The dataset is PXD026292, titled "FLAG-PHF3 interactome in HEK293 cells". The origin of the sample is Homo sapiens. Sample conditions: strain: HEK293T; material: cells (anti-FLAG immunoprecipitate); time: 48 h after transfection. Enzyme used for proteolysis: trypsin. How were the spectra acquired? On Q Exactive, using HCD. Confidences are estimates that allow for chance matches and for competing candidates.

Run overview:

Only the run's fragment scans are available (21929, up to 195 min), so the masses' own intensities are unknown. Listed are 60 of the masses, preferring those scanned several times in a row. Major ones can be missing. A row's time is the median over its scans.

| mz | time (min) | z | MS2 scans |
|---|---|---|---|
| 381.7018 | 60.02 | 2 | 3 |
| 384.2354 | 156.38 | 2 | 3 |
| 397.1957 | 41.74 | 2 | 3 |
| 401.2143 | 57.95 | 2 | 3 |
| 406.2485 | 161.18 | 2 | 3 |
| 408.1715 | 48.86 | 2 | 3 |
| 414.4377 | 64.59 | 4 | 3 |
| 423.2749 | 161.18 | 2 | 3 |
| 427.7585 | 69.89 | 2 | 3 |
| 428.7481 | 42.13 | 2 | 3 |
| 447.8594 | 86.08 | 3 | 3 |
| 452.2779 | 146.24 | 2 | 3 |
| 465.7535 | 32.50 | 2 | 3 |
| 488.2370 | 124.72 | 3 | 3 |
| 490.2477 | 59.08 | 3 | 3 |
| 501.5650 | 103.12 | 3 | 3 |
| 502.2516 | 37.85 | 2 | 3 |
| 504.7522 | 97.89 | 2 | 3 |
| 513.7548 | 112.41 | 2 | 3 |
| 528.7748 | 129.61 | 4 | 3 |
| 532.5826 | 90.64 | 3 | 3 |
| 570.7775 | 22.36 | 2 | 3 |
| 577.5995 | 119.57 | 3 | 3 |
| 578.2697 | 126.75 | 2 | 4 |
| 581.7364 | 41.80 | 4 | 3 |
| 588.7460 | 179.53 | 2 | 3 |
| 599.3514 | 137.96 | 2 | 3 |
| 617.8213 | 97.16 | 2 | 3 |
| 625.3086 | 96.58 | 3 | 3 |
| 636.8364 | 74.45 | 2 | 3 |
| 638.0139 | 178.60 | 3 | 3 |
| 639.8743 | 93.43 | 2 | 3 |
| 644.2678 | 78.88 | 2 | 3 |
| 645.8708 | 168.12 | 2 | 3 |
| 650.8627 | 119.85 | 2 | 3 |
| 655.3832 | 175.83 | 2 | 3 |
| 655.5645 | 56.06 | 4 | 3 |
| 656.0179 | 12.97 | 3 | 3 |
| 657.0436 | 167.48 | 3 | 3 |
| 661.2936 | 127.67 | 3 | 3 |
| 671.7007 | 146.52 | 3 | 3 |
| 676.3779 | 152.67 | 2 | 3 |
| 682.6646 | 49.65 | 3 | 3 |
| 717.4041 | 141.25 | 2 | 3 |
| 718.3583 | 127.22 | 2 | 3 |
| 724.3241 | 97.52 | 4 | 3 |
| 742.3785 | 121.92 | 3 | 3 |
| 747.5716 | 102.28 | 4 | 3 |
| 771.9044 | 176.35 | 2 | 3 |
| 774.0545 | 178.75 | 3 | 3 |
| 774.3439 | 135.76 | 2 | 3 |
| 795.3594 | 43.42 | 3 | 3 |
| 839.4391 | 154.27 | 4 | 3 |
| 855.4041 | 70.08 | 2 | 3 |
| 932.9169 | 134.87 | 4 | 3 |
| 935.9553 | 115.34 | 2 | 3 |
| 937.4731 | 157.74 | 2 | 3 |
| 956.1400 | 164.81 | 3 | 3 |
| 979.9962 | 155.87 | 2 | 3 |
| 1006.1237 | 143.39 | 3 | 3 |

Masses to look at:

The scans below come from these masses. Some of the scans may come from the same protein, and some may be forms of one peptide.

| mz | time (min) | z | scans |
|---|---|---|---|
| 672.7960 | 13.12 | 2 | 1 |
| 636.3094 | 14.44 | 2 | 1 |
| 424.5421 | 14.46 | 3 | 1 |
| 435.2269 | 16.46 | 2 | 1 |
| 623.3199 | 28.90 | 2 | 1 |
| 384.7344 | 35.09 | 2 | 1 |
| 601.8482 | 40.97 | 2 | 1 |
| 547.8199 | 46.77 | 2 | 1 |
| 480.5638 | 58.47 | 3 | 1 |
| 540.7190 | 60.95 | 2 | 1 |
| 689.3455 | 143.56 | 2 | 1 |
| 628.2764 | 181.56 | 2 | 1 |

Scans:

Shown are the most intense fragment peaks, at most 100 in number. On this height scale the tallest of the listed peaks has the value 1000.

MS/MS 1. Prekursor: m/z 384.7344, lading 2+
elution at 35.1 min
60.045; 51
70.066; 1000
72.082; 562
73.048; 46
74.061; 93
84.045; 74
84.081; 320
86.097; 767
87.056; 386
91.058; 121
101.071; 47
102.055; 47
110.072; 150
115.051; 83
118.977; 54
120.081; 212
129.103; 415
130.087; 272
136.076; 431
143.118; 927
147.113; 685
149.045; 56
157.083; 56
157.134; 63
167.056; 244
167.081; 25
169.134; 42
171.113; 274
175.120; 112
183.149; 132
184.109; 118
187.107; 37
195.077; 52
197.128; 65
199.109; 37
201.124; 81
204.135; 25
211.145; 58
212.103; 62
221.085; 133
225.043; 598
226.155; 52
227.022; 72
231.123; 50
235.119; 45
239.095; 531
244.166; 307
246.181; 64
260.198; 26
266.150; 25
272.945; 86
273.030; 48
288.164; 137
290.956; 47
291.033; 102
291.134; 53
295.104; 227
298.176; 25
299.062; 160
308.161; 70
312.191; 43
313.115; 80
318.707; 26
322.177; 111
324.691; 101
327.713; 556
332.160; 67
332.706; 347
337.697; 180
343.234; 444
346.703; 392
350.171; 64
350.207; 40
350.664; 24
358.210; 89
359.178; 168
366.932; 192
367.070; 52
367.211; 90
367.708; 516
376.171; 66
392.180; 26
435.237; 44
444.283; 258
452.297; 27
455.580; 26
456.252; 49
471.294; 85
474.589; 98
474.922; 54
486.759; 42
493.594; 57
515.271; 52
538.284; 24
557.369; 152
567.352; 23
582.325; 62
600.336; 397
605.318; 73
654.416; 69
Identified fragments:
147.113: y1
246.181: y2
343.234: y3
444.283: y4
557.369: y5
654.416: y6
327.713: y6++
212.103: b2
129.103: y1-H2O
130.087: y1-NH3
318.707: y6-H2O++
195.077: b2-NH3
308.161: b3-NH3
87.056: a1
184.109: a2
298.176: int TPV
312.191: int PIT
70.066: imm(P)
72.082: imm(V)
74.061: imm(T)
84.081: imm(K-NH3)
86.097: imm(L/I)
Best match: NPITPVK (very strong)
Source protein: Transcription factor E2F7 (E2F7, Q96AV8)

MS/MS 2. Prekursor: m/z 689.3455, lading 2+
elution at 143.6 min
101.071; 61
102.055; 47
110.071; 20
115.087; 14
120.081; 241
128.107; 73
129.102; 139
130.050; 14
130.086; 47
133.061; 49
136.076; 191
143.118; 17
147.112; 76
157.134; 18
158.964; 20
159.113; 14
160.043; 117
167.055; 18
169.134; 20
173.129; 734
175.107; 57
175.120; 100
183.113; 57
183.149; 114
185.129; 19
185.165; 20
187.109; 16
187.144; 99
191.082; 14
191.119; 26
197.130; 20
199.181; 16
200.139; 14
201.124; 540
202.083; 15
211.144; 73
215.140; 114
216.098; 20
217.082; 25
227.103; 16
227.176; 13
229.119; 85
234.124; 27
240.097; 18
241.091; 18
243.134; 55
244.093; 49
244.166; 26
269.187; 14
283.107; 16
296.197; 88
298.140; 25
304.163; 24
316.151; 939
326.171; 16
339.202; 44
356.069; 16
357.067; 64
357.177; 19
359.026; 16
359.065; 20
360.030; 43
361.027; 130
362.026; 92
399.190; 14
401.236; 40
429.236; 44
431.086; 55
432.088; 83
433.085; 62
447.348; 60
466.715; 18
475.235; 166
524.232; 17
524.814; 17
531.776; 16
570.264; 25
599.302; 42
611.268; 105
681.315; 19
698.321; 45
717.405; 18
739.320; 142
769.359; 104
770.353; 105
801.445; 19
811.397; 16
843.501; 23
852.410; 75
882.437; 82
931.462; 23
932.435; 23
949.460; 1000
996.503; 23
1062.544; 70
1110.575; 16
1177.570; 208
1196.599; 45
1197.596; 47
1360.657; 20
Identified fragments:
175.120: y1
524.232: y4
611.268: y5
739.320: y6
852.410: y7
949.460: y8
475.235: y8++
1062.544: y9
531.776: y9++
1177.570: y10
201.124: b2
316.151: b3
429.236: b4
932.435: y8-NH3
466.715: y8-NH3++
183.113: b2-H2O
298.140: b3-H2O
173.129: a2
183.149: int LP-CO
211.144: int LP
216.098: int QS
229.119: int ID
326.171: int DLP
339.202: int PIQ
101.071: imm(Q)
Best match: SIDLPIQSSLC[+45.9877]R (very strong)
Source protein: Heat shock 70 kDa protein 4L (HSPA4L, O95757)

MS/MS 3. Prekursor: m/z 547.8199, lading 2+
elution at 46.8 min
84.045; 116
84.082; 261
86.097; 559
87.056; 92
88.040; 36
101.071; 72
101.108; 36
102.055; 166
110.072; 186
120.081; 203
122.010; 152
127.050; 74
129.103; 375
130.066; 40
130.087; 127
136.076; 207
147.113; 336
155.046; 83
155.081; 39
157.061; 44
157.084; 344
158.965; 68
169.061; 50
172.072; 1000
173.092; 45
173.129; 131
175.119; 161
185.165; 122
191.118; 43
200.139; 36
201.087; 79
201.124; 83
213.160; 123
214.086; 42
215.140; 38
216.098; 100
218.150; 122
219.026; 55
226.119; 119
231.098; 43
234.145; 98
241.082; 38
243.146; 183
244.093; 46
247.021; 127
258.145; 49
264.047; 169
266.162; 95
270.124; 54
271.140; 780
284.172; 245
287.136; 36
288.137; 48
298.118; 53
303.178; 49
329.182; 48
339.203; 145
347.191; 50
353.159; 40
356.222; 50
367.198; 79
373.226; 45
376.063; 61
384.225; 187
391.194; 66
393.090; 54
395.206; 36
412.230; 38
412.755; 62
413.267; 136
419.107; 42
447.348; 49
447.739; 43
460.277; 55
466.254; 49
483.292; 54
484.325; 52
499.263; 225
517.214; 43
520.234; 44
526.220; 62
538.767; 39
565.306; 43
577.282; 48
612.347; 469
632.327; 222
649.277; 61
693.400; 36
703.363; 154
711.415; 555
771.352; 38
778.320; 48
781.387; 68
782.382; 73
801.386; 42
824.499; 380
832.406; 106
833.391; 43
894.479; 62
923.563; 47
Identified fragments:
147.113: y1
284.172: y2
412.230: y3
499.263: y4
612.347: y5
711.415: y6
824.499: y7
412.755: y7++
923.563: y8
172.072: b2
271.140: b3
384.225: b4
483.292: b5
129.103: y1-H2O
130.087: y1-NH3
266.162: y2-H2O
395.206: y3-NH3
693.400: y6-H2O
155.046: b2-NH3
367.198: b4-NH3
466.254: b9-NH3++
243.146: a3
173.129: int LS-CO
185.165: int VL-CO
201.124: int LS
213.160: int VL
216.098: int SQ
329.182: int LSQ
353.159: int SQH
84.045: imm(Q-NH3)
84.082: imm(K-NH3)
86.097: imm(L/I)
87.056: imm(N)
101.071: imm(Q)
101.108: imm(K)
110.072: imm(H)
Best match: GNVLVLSQHK (very strong)
Source protein: Pumilio homolog 1 (PUM1, Q14671)
Likely interfering peptide: C[+45.9877]NEAGDIEAK, charge 2, m/z 548.23; its peaks: y2 218.150, b2 264.047, y3 347.191, b3 393.090, y4 460.277, y6 632.327, y7 703.363, y8 832.406

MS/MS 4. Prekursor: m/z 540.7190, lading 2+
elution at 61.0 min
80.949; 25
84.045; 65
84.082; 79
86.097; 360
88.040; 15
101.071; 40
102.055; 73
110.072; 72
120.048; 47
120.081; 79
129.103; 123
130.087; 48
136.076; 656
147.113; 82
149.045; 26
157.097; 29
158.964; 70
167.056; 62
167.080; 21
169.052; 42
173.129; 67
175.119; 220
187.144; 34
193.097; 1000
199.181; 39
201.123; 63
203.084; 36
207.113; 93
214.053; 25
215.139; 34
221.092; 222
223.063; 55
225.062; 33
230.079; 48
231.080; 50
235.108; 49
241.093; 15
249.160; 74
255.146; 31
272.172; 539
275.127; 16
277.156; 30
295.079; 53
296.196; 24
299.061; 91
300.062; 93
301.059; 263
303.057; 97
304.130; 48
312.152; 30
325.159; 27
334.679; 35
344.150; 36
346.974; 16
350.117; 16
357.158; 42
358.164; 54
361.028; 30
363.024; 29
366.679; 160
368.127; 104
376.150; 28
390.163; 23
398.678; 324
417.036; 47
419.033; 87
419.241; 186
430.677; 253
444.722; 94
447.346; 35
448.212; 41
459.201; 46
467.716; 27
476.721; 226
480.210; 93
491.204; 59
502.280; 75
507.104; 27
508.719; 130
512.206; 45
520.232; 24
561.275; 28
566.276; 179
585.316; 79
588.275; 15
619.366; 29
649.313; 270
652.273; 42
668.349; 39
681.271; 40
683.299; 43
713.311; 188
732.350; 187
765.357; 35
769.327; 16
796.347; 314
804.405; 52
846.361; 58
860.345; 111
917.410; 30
Identified fragments:
175.119: y1
272.172: y2
419.241: y3
713.311: y5
357.158: y5++
860.345: y6
430.677: y6++
512.206: y7++
221.092: b2
368.127: b3
255.146: y2-NH3
796.347: y6-CH4SO
398.678: y6-CH4SO++
480.210: y7-CH4SO++
203.084: b2-H2O
304.130: b3-CH4SO
350.117: b3-H2O
193.097: a2
508.719: prec-CH4SO++
120.081: imm(F)
136.076: imm(Y)
Best match: GYM[+15.9949]M[+31.9898]MFPR (weak); GYM[+15.9949]MM[+31.9898]FPR (very weak)
Same sequence; the site is what is uncertain.
Source protein: Insulin receptor substrate 4 (IRS4, O14654)

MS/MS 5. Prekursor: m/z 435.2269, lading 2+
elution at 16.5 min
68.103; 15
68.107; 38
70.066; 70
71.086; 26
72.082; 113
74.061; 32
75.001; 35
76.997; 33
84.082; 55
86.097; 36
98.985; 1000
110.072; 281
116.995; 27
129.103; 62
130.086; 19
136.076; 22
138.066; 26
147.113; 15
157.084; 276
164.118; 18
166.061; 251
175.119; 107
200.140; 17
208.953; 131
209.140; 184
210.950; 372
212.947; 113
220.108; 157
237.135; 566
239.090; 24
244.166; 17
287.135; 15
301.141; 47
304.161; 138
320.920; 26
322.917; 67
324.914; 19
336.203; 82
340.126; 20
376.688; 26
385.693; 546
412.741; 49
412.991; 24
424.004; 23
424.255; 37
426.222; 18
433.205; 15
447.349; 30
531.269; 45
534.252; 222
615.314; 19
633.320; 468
Identified fragments:
175.119: y1
304.161: y2
433.205: y3
534.252: y4
633.320: y5
385.693: y6++
237.135: b2
336.203: b3
287.135: y2-NH3
615.314: y5-H2O
376.688: y6-H2O++
209.140: a2
426.222: prec-H2O++
72.082: imm(V)
74.061: imm(T)
110.072: imm(H)
Best match: VHVTEER (very strong)
Source protein: Transcription factor E2F7 (E2F7, Q96AV8) (or a close relative)

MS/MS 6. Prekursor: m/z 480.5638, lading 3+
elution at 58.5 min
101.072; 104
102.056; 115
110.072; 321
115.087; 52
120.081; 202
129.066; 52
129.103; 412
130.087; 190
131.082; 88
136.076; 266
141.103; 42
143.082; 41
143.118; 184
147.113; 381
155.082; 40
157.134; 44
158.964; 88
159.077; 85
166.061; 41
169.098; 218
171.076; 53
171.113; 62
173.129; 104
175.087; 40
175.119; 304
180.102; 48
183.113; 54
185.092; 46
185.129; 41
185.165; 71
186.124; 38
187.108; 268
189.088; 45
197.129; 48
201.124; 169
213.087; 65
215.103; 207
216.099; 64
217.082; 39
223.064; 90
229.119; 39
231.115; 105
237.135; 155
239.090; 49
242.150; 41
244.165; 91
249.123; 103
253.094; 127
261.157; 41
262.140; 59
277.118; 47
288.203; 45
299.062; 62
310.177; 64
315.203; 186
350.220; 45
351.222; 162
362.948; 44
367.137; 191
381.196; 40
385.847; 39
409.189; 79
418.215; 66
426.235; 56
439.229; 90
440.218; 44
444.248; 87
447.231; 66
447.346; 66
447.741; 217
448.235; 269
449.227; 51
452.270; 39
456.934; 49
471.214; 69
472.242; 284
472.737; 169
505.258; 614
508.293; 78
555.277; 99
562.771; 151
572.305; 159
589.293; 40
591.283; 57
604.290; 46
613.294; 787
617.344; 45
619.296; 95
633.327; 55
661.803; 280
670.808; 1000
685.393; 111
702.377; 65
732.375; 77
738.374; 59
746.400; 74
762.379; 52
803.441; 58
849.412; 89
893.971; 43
Identified fragments:
175.119: y1
288.203: y2
508.293: y4
738.374: y6
447.741: y7++
505.258: y8++
562.771: y9++
613.294: y10++
670.808: y11++
215.103: b2
439.229: y7-NH3++
604.290: y10-H2O++
661.803: y11-H2O++
187.108: a2
102.056: imm(E)
136.076: imm(Y)
Best match: VDTDDRTEGYLR (very strong)
Source protein: Zinc transporter ZIP6 (SLC39A6, Q13433)
Likely interfering peptide: EFIQEPAK, charge 2, m/z 481.25; its peaks: y1 147.113, b2 277.118, y3 315.203, y4 444.248, y5 572.305, y6 685.393

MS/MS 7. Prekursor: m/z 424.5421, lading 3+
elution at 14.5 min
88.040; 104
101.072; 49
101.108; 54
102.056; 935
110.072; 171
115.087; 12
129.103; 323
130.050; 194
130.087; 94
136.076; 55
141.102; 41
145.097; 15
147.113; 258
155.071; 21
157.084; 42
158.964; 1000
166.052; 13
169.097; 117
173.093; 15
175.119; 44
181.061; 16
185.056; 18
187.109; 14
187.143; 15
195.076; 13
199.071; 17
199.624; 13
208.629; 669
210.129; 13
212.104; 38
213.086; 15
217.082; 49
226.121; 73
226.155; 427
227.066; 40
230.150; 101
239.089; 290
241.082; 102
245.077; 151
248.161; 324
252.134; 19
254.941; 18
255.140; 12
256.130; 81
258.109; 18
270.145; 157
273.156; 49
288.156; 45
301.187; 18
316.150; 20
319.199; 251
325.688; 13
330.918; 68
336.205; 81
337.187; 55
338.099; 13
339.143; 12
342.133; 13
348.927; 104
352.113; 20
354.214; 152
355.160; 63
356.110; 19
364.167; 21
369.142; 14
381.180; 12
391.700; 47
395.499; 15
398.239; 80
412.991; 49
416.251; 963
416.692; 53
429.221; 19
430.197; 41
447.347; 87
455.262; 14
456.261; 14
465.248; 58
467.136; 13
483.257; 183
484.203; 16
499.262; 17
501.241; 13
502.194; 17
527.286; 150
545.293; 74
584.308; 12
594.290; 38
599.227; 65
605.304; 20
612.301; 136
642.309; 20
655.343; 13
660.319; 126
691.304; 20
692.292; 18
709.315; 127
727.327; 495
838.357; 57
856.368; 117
Identified fragments:
147.113: y1
248.161: y2
319.199: y3
416.251: y4
208.629: y4++
545.293: y5
660.319: y6
226.155: b2
354.214: b3
483.257: b4
612.301: b5
727.327: b6
364.167: b6++
856.368: b7
129.103: y1-H2O
130.087: y1-NH3
230.150: y2-H2O
301.187: y3-H2O
398.239: y4-H2O
199.624: y4-H2O++
527.286: y5-H2O
642.309: y6-H2O
336.205: b3-H2O
337.187: b3-NH3
169.097: b3-NH3++
465.248: b4-H2O
594.290: b5-H2O
709.315: b6-H2O
355.160: b6-H2O++
838.357: b7-H2O
101.108: a1
455.262: a4
584.308: a5
145.097: int AT-CO
173.093: int AT
217.082: int ED-CO
227.066: int ED-H2O
245.077: int ED
252.134: int PAT-H2O
258.109: int QE
270.145: int PAT
342.133: int DEP
484.203: int PQEE
599.227: int PQEED
88.040: imm(D)
101.072: imm(Q)
102.056: imm(E)
Best match: KPQEEDEPATK (very strong)
Source protein: Transcription factor E2F7 (E2F7, Q96AV8)

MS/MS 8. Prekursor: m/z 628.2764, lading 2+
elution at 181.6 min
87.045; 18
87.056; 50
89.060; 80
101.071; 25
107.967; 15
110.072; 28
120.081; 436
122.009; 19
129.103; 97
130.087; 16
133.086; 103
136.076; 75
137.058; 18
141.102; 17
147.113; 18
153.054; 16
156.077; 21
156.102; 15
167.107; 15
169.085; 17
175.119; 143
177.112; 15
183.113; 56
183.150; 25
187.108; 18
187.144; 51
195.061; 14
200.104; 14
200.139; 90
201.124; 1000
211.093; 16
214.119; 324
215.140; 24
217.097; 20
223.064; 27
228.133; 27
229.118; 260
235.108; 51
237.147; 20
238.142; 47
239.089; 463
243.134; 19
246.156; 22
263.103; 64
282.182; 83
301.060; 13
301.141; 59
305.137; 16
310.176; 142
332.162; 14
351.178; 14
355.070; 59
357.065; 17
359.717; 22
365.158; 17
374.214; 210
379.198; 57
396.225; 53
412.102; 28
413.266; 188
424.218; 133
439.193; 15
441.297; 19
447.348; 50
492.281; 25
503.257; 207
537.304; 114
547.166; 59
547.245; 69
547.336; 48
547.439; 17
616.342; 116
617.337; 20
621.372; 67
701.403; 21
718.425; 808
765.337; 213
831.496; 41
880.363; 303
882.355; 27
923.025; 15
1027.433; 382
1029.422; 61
Identified fragments:
175.119: y1
246.156: y2
374.214: y4
503.257: y5
616.342: y6
765.337: y7
880.363: y8
1027.433: y9
229.118: b2
201.124: a2
200.104: int GAA
215.140: int LE-CO
235.108: int FD-CO
243.134: int LE
263.103: int FD
412.102: int FDC[+45.9877]
120.081: imm(F)
Best match: DIFDC[+45.9877]LEGAAR (very strong)
Source protein: U5 small nuclear ribonucleoprotein TSSC4 (TSSC4, Q9Y5U2)

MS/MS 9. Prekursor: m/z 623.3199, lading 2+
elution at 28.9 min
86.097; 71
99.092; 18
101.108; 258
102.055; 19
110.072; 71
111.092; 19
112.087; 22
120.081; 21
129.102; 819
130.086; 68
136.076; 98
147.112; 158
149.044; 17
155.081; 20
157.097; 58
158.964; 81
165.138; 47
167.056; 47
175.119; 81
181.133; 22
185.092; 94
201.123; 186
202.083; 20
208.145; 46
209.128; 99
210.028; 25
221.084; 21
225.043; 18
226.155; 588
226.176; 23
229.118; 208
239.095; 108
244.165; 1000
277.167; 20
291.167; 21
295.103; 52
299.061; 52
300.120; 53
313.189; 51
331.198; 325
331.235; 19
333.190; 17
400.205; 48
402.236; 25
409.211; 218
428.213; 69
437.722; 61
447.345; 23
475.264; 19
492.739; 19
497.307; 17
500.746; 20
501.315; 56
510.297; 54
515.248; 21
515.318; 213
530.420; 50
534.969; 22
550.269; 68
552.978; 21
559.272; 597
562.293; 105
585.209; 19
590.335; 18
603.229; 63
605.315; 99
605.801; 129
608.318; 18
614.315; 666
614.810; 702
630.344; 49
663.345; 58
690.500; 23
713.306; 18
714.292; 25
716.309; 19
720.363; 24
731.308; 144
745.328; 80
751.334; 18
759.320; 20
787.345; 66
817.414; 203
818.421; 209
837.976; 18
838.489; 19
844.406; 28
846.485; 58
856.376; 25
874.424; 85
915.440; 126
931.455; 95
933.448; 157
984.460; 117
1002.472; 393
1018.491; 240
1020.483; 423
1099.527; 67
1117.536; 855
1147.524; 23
Identified fragments:
147.112: y1
244.165: y2
331.198: y3
402.236: y4
515.318: y5
630.344: y6
818.421: y8
933.448: y9
1020.483: y10
1117.536: y11
559.272: y11++
226.155: b2
313.189: b3
428.213: b4
515.248: b5
844.406: b8
915.440: b9
1002.472: b10
1099.527: b11
550.269: b11++
129.102: y1-H2O
130.086: y1-NH3
497.307: y5-H2O
208.145: b2-H2O
209.128: b2-NH3
713.306: b7-H2O
714.292: b7-NH3
984.460: b10-H2O
492.739: b10-H2O++
101.108: a1
614.315: prec-H2O++
614.810: prec-NH3++
157.097: int PS-CO
185.092: int PS
300.120: int PSD
603.229: int PSDSTD
86.097: imm(L/I)
Best match: KPSDSTDLASPK (very strong)
Source protein: Transcription factor E2F7 (E2F7, Q96AV8)
Likely interfering peptide: VESGGPGTSAASAR, charge 2, m/z 623.80; its peaks: y1 175.119, b2 229.118, y3 333.190, y5 475.264, y6 562.293, y7 663.345, y8 720.363, y9 817.414, y11 931.455, y12 1018.491

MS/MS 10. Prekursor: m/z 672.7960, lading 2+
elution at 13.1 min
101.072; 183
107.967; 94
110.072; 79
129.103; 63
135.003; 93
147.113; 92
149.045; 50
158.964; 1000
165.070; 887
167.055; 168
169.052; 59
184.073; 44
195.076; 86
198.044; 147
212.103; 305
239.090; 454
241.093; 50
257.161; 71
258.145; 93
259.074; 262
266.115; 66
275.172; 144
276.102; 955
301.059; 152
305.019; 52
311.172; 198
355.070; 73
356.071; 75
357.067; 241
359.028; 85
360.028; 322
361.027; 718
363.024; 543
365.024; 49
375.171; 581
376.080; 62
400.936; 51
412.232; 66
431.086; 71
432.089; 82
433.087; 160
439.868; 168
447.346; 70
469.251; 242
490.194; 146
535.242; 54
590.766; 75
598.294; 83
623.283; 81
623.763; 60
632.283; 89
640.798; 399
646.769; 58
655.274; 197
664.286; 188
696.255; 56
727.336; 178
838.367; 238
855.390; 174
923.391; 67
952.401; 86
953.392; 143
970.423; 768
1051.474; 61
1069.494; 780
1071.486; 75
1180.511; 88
Identified fragments:
147.113: y1
275.172: y2
412.232: y3
469.251: y4
598.294: y5
727.336: y6
855.390: y7
970.423: y8
1069.494: y9
535.242: y9++
276.102: b2
375.171: b3
490.194: b4
129.103: y1-H2O
257.161: y2-H2O
258.145: y2-NH3
838.367: y7-NH3
952.401: y8-H2O
953.392: y8-NH3
1051.474: y9-H2O
1180.511: y10-NH3
590.766: y10-NH3++
212.103: b2-CH4SO
259.074: b2-NH3
311.172: b3-CH4SO
640.798: prec-CH4SO++
664.286: prec-NH3++
101.072: imm(Q)
110.072: imm(H)
Best match: M[+15.9949]QVDQEEGHQK (very strong)
Source protein: Heat shock 70 kDa protein 4L (HSPA4L, O95757)

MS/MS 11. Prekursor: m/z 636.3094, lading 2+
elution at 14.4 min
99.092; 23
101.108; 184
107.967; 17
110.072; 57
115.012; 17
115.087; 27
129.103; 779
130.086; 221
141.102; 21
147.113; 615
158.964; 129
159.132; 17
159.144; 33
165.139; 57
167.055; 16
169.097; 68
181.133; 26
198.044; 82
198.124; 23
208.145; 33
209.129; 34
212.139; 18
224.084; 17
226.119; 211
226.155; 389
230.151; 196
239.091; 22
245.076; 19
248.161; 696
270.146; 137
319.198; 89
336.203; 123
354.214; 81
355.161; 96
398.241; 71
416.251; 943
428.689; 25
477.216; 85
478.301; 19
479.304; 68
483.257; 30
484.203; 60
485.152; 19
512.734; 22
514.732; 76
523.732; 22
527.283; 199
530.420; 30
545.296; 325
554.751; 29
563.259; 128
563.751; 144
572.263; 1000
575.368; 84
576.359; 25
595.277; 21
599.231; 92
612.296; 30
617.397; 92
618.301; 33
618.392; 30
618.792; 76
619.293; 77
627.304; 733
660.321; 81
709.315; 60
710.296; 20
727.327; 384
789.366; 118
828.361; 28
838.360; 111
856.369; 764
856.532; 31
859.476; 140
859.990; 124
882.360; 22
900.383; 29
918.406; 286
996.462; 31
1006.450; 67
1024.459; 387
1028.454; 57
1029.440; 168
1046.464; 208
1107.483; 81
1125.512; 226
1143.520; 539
The same neutral mass as scan 7, at another charge and at about the same time. The peaks in common include scan 7's b6, b7, y1, y2, y3, y4, y5 and y6.
Identified fragments:
147.113: y1
248.161: y2
319.198: y3
416.251: y4
545.296: y5
660.321: y6
789.366: y7
918.406: y8
1046.464: y9
523.732: y9++
1143.520: y10
572.263: y10++
226.155: b2
354.214: b3
483.257: b4
612.296: b5
727.327: b6
856.369: b7
428.689: b7++
477.216: b8++
1024.459: b9
512.734: b9++
1125.512: b10
563.259: b10++
129.103: y1-H2O
130.086: y1-NH3
230.151: y2-H2O
398.241: y4-H2O
527.283: y5-H2O
1028.454: y9-H2O
1029.440: y9-NH3
514.732: y9-H2O++
563.751: y10-NH3++
208.145: b2-H2O
209.129: b2-NH3
336.203: b3-H2O
595.277: b5-NH3
709.315: b6-H2O
710.296: b6-NH3
355.161: b6-H2O++
838.360: b7-H2O
1006.450: b9-H2O
101.108: a1
996.462: a9
627.304: prec-H2O++
141.102: int PA-CO
169.097: int PA
198.124: int PQ-CO
226.119: int PQ
245.076: int ED
270.146: int PAT
484.203: int PQEE
599.231: int PQEED
Best match: KPQEEDEPATK (very strong)
Source protein: Transcription factor E2F7 (E2F7, Q96AV8)

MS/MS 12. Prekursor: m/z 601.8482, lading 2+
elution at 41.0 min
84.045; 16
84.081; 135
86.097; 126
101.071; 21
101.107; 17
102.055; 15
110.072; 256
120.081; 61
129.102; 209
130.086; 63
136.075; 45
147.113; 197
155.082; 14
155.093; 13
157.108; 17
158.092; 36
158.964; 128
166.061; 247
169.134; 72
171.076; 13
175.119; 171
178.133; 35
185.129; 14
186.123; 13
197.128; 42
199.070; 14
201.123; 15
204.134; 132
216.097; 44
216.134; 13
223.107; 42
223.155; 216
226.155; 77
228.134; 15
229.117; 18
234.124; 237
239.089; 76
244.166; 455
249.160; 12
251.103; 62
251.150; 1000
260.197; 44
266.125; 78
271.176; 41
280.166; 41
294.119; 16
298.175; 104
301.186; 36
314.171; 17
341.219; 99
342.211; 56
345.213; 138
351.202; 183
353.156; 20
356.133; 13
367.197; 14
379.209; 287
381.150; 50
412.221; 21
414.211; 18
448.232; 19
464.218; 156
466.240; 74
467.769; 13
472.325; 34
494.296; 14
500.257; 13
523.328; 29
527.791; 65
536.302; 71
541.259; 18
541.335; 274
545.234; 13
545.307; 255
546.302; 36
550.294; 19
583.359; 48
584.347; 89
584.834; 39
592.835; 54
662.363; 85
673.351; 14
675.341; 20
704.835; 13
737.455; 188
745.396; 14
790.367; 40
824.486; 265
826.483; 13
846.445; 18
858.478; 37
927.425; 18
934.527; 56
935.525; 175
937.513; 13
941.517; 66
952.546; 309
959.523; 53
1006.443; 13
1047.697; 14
Identified fragments:
147.113: y1
244.166: y2
345.213: y3
541.335: y5
737.455: y7
824.486: y8
952.546: y9
545.307: y10++
251.150: b2
379.209: b3
466.240: b4
662.363: b6
858.478: b8
959.523: b9
129.102: y1-H2O
130.086: y1-NH3
226.155: y2-H2O
523.328: y5-H2O
934.527: y9-H2O
935.525: y9-NH3
467.769: y9-H2O++
536.302: y10-H2O++
448.232: b4-H2O
941.517: b9-H2O
223.155: a2
169.134: int PV-CO
197.128: int PV
201.123: int VT
216.097: int QS
266.125: int HQ
280.166: int PVT-H2O
298.175: int PVT
353.156: int HQS
412.221: int QSPV
494.296: int PVPVT
84.045: imm(Q-NH3)
84.081: imm(K-NH3)
86.097: imm(L/I)
101.071: imm(Q)
101.107: imm(K)
110.072: imm(H)
Best match: LHQSPVPVTPK (very strong)
Source protein: Transcription factor E2F7 (E2F7, Q96AV8)

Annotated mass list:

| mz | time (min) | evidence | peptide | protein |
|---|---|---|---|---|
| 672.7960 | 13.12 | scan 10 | M[+15.9949]QVDQEEGHQK | HSPA4L |
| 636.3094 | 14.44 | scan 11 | KPQEEDEPATK | E2F7 |
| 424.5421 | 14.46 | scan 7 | KPQEEDEPATK | E2F7 |
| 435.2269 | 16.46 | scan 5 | VHVTEER | E2F7 (or a close relative) |
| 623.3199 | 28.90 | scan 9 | KPSDSTDLASPK | E2F7 |
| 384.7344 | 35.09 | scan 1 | NPITPVK | E2F7 |
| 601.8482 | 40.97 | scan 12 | LHQSPVPVTPK | E2F7 |
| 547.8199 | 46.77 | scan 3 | GNVLVLSQHK | PUM1 |
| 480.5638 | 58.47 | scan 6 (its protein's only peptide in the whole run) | VDTDDRTEGYLR | SLC39A6 (rests on one peptide) |
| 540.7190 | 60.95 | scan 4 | GYM[+15.9949]M[+31.9898]MFPR (site uncertain) | IRS4 |
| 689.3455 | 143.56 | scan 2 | SIDLPIQSSLC[+45.9877]R | HSPA4L |
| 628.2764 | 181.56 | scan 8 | DIFDC[+45.9877]LEGAAR | TSSC4 |

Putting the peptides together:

- Scans 1, 5, 7, 9, 11 and 12: 5 peptides of Transcription factor E2F7 (E2F7, Q96AV8). These scans cover residues 65-71, 351-357, 601-611, 629-640 and 853-863 of its 911 residues. 1 of the peptides could also come from a close relative.
- Scans 2 and 10: 2 peptides of Heat shock 70 kDa protein 4L (HSPA4L, O95757). These scans cover residues 529-539 and 579-590 of its 839 residues.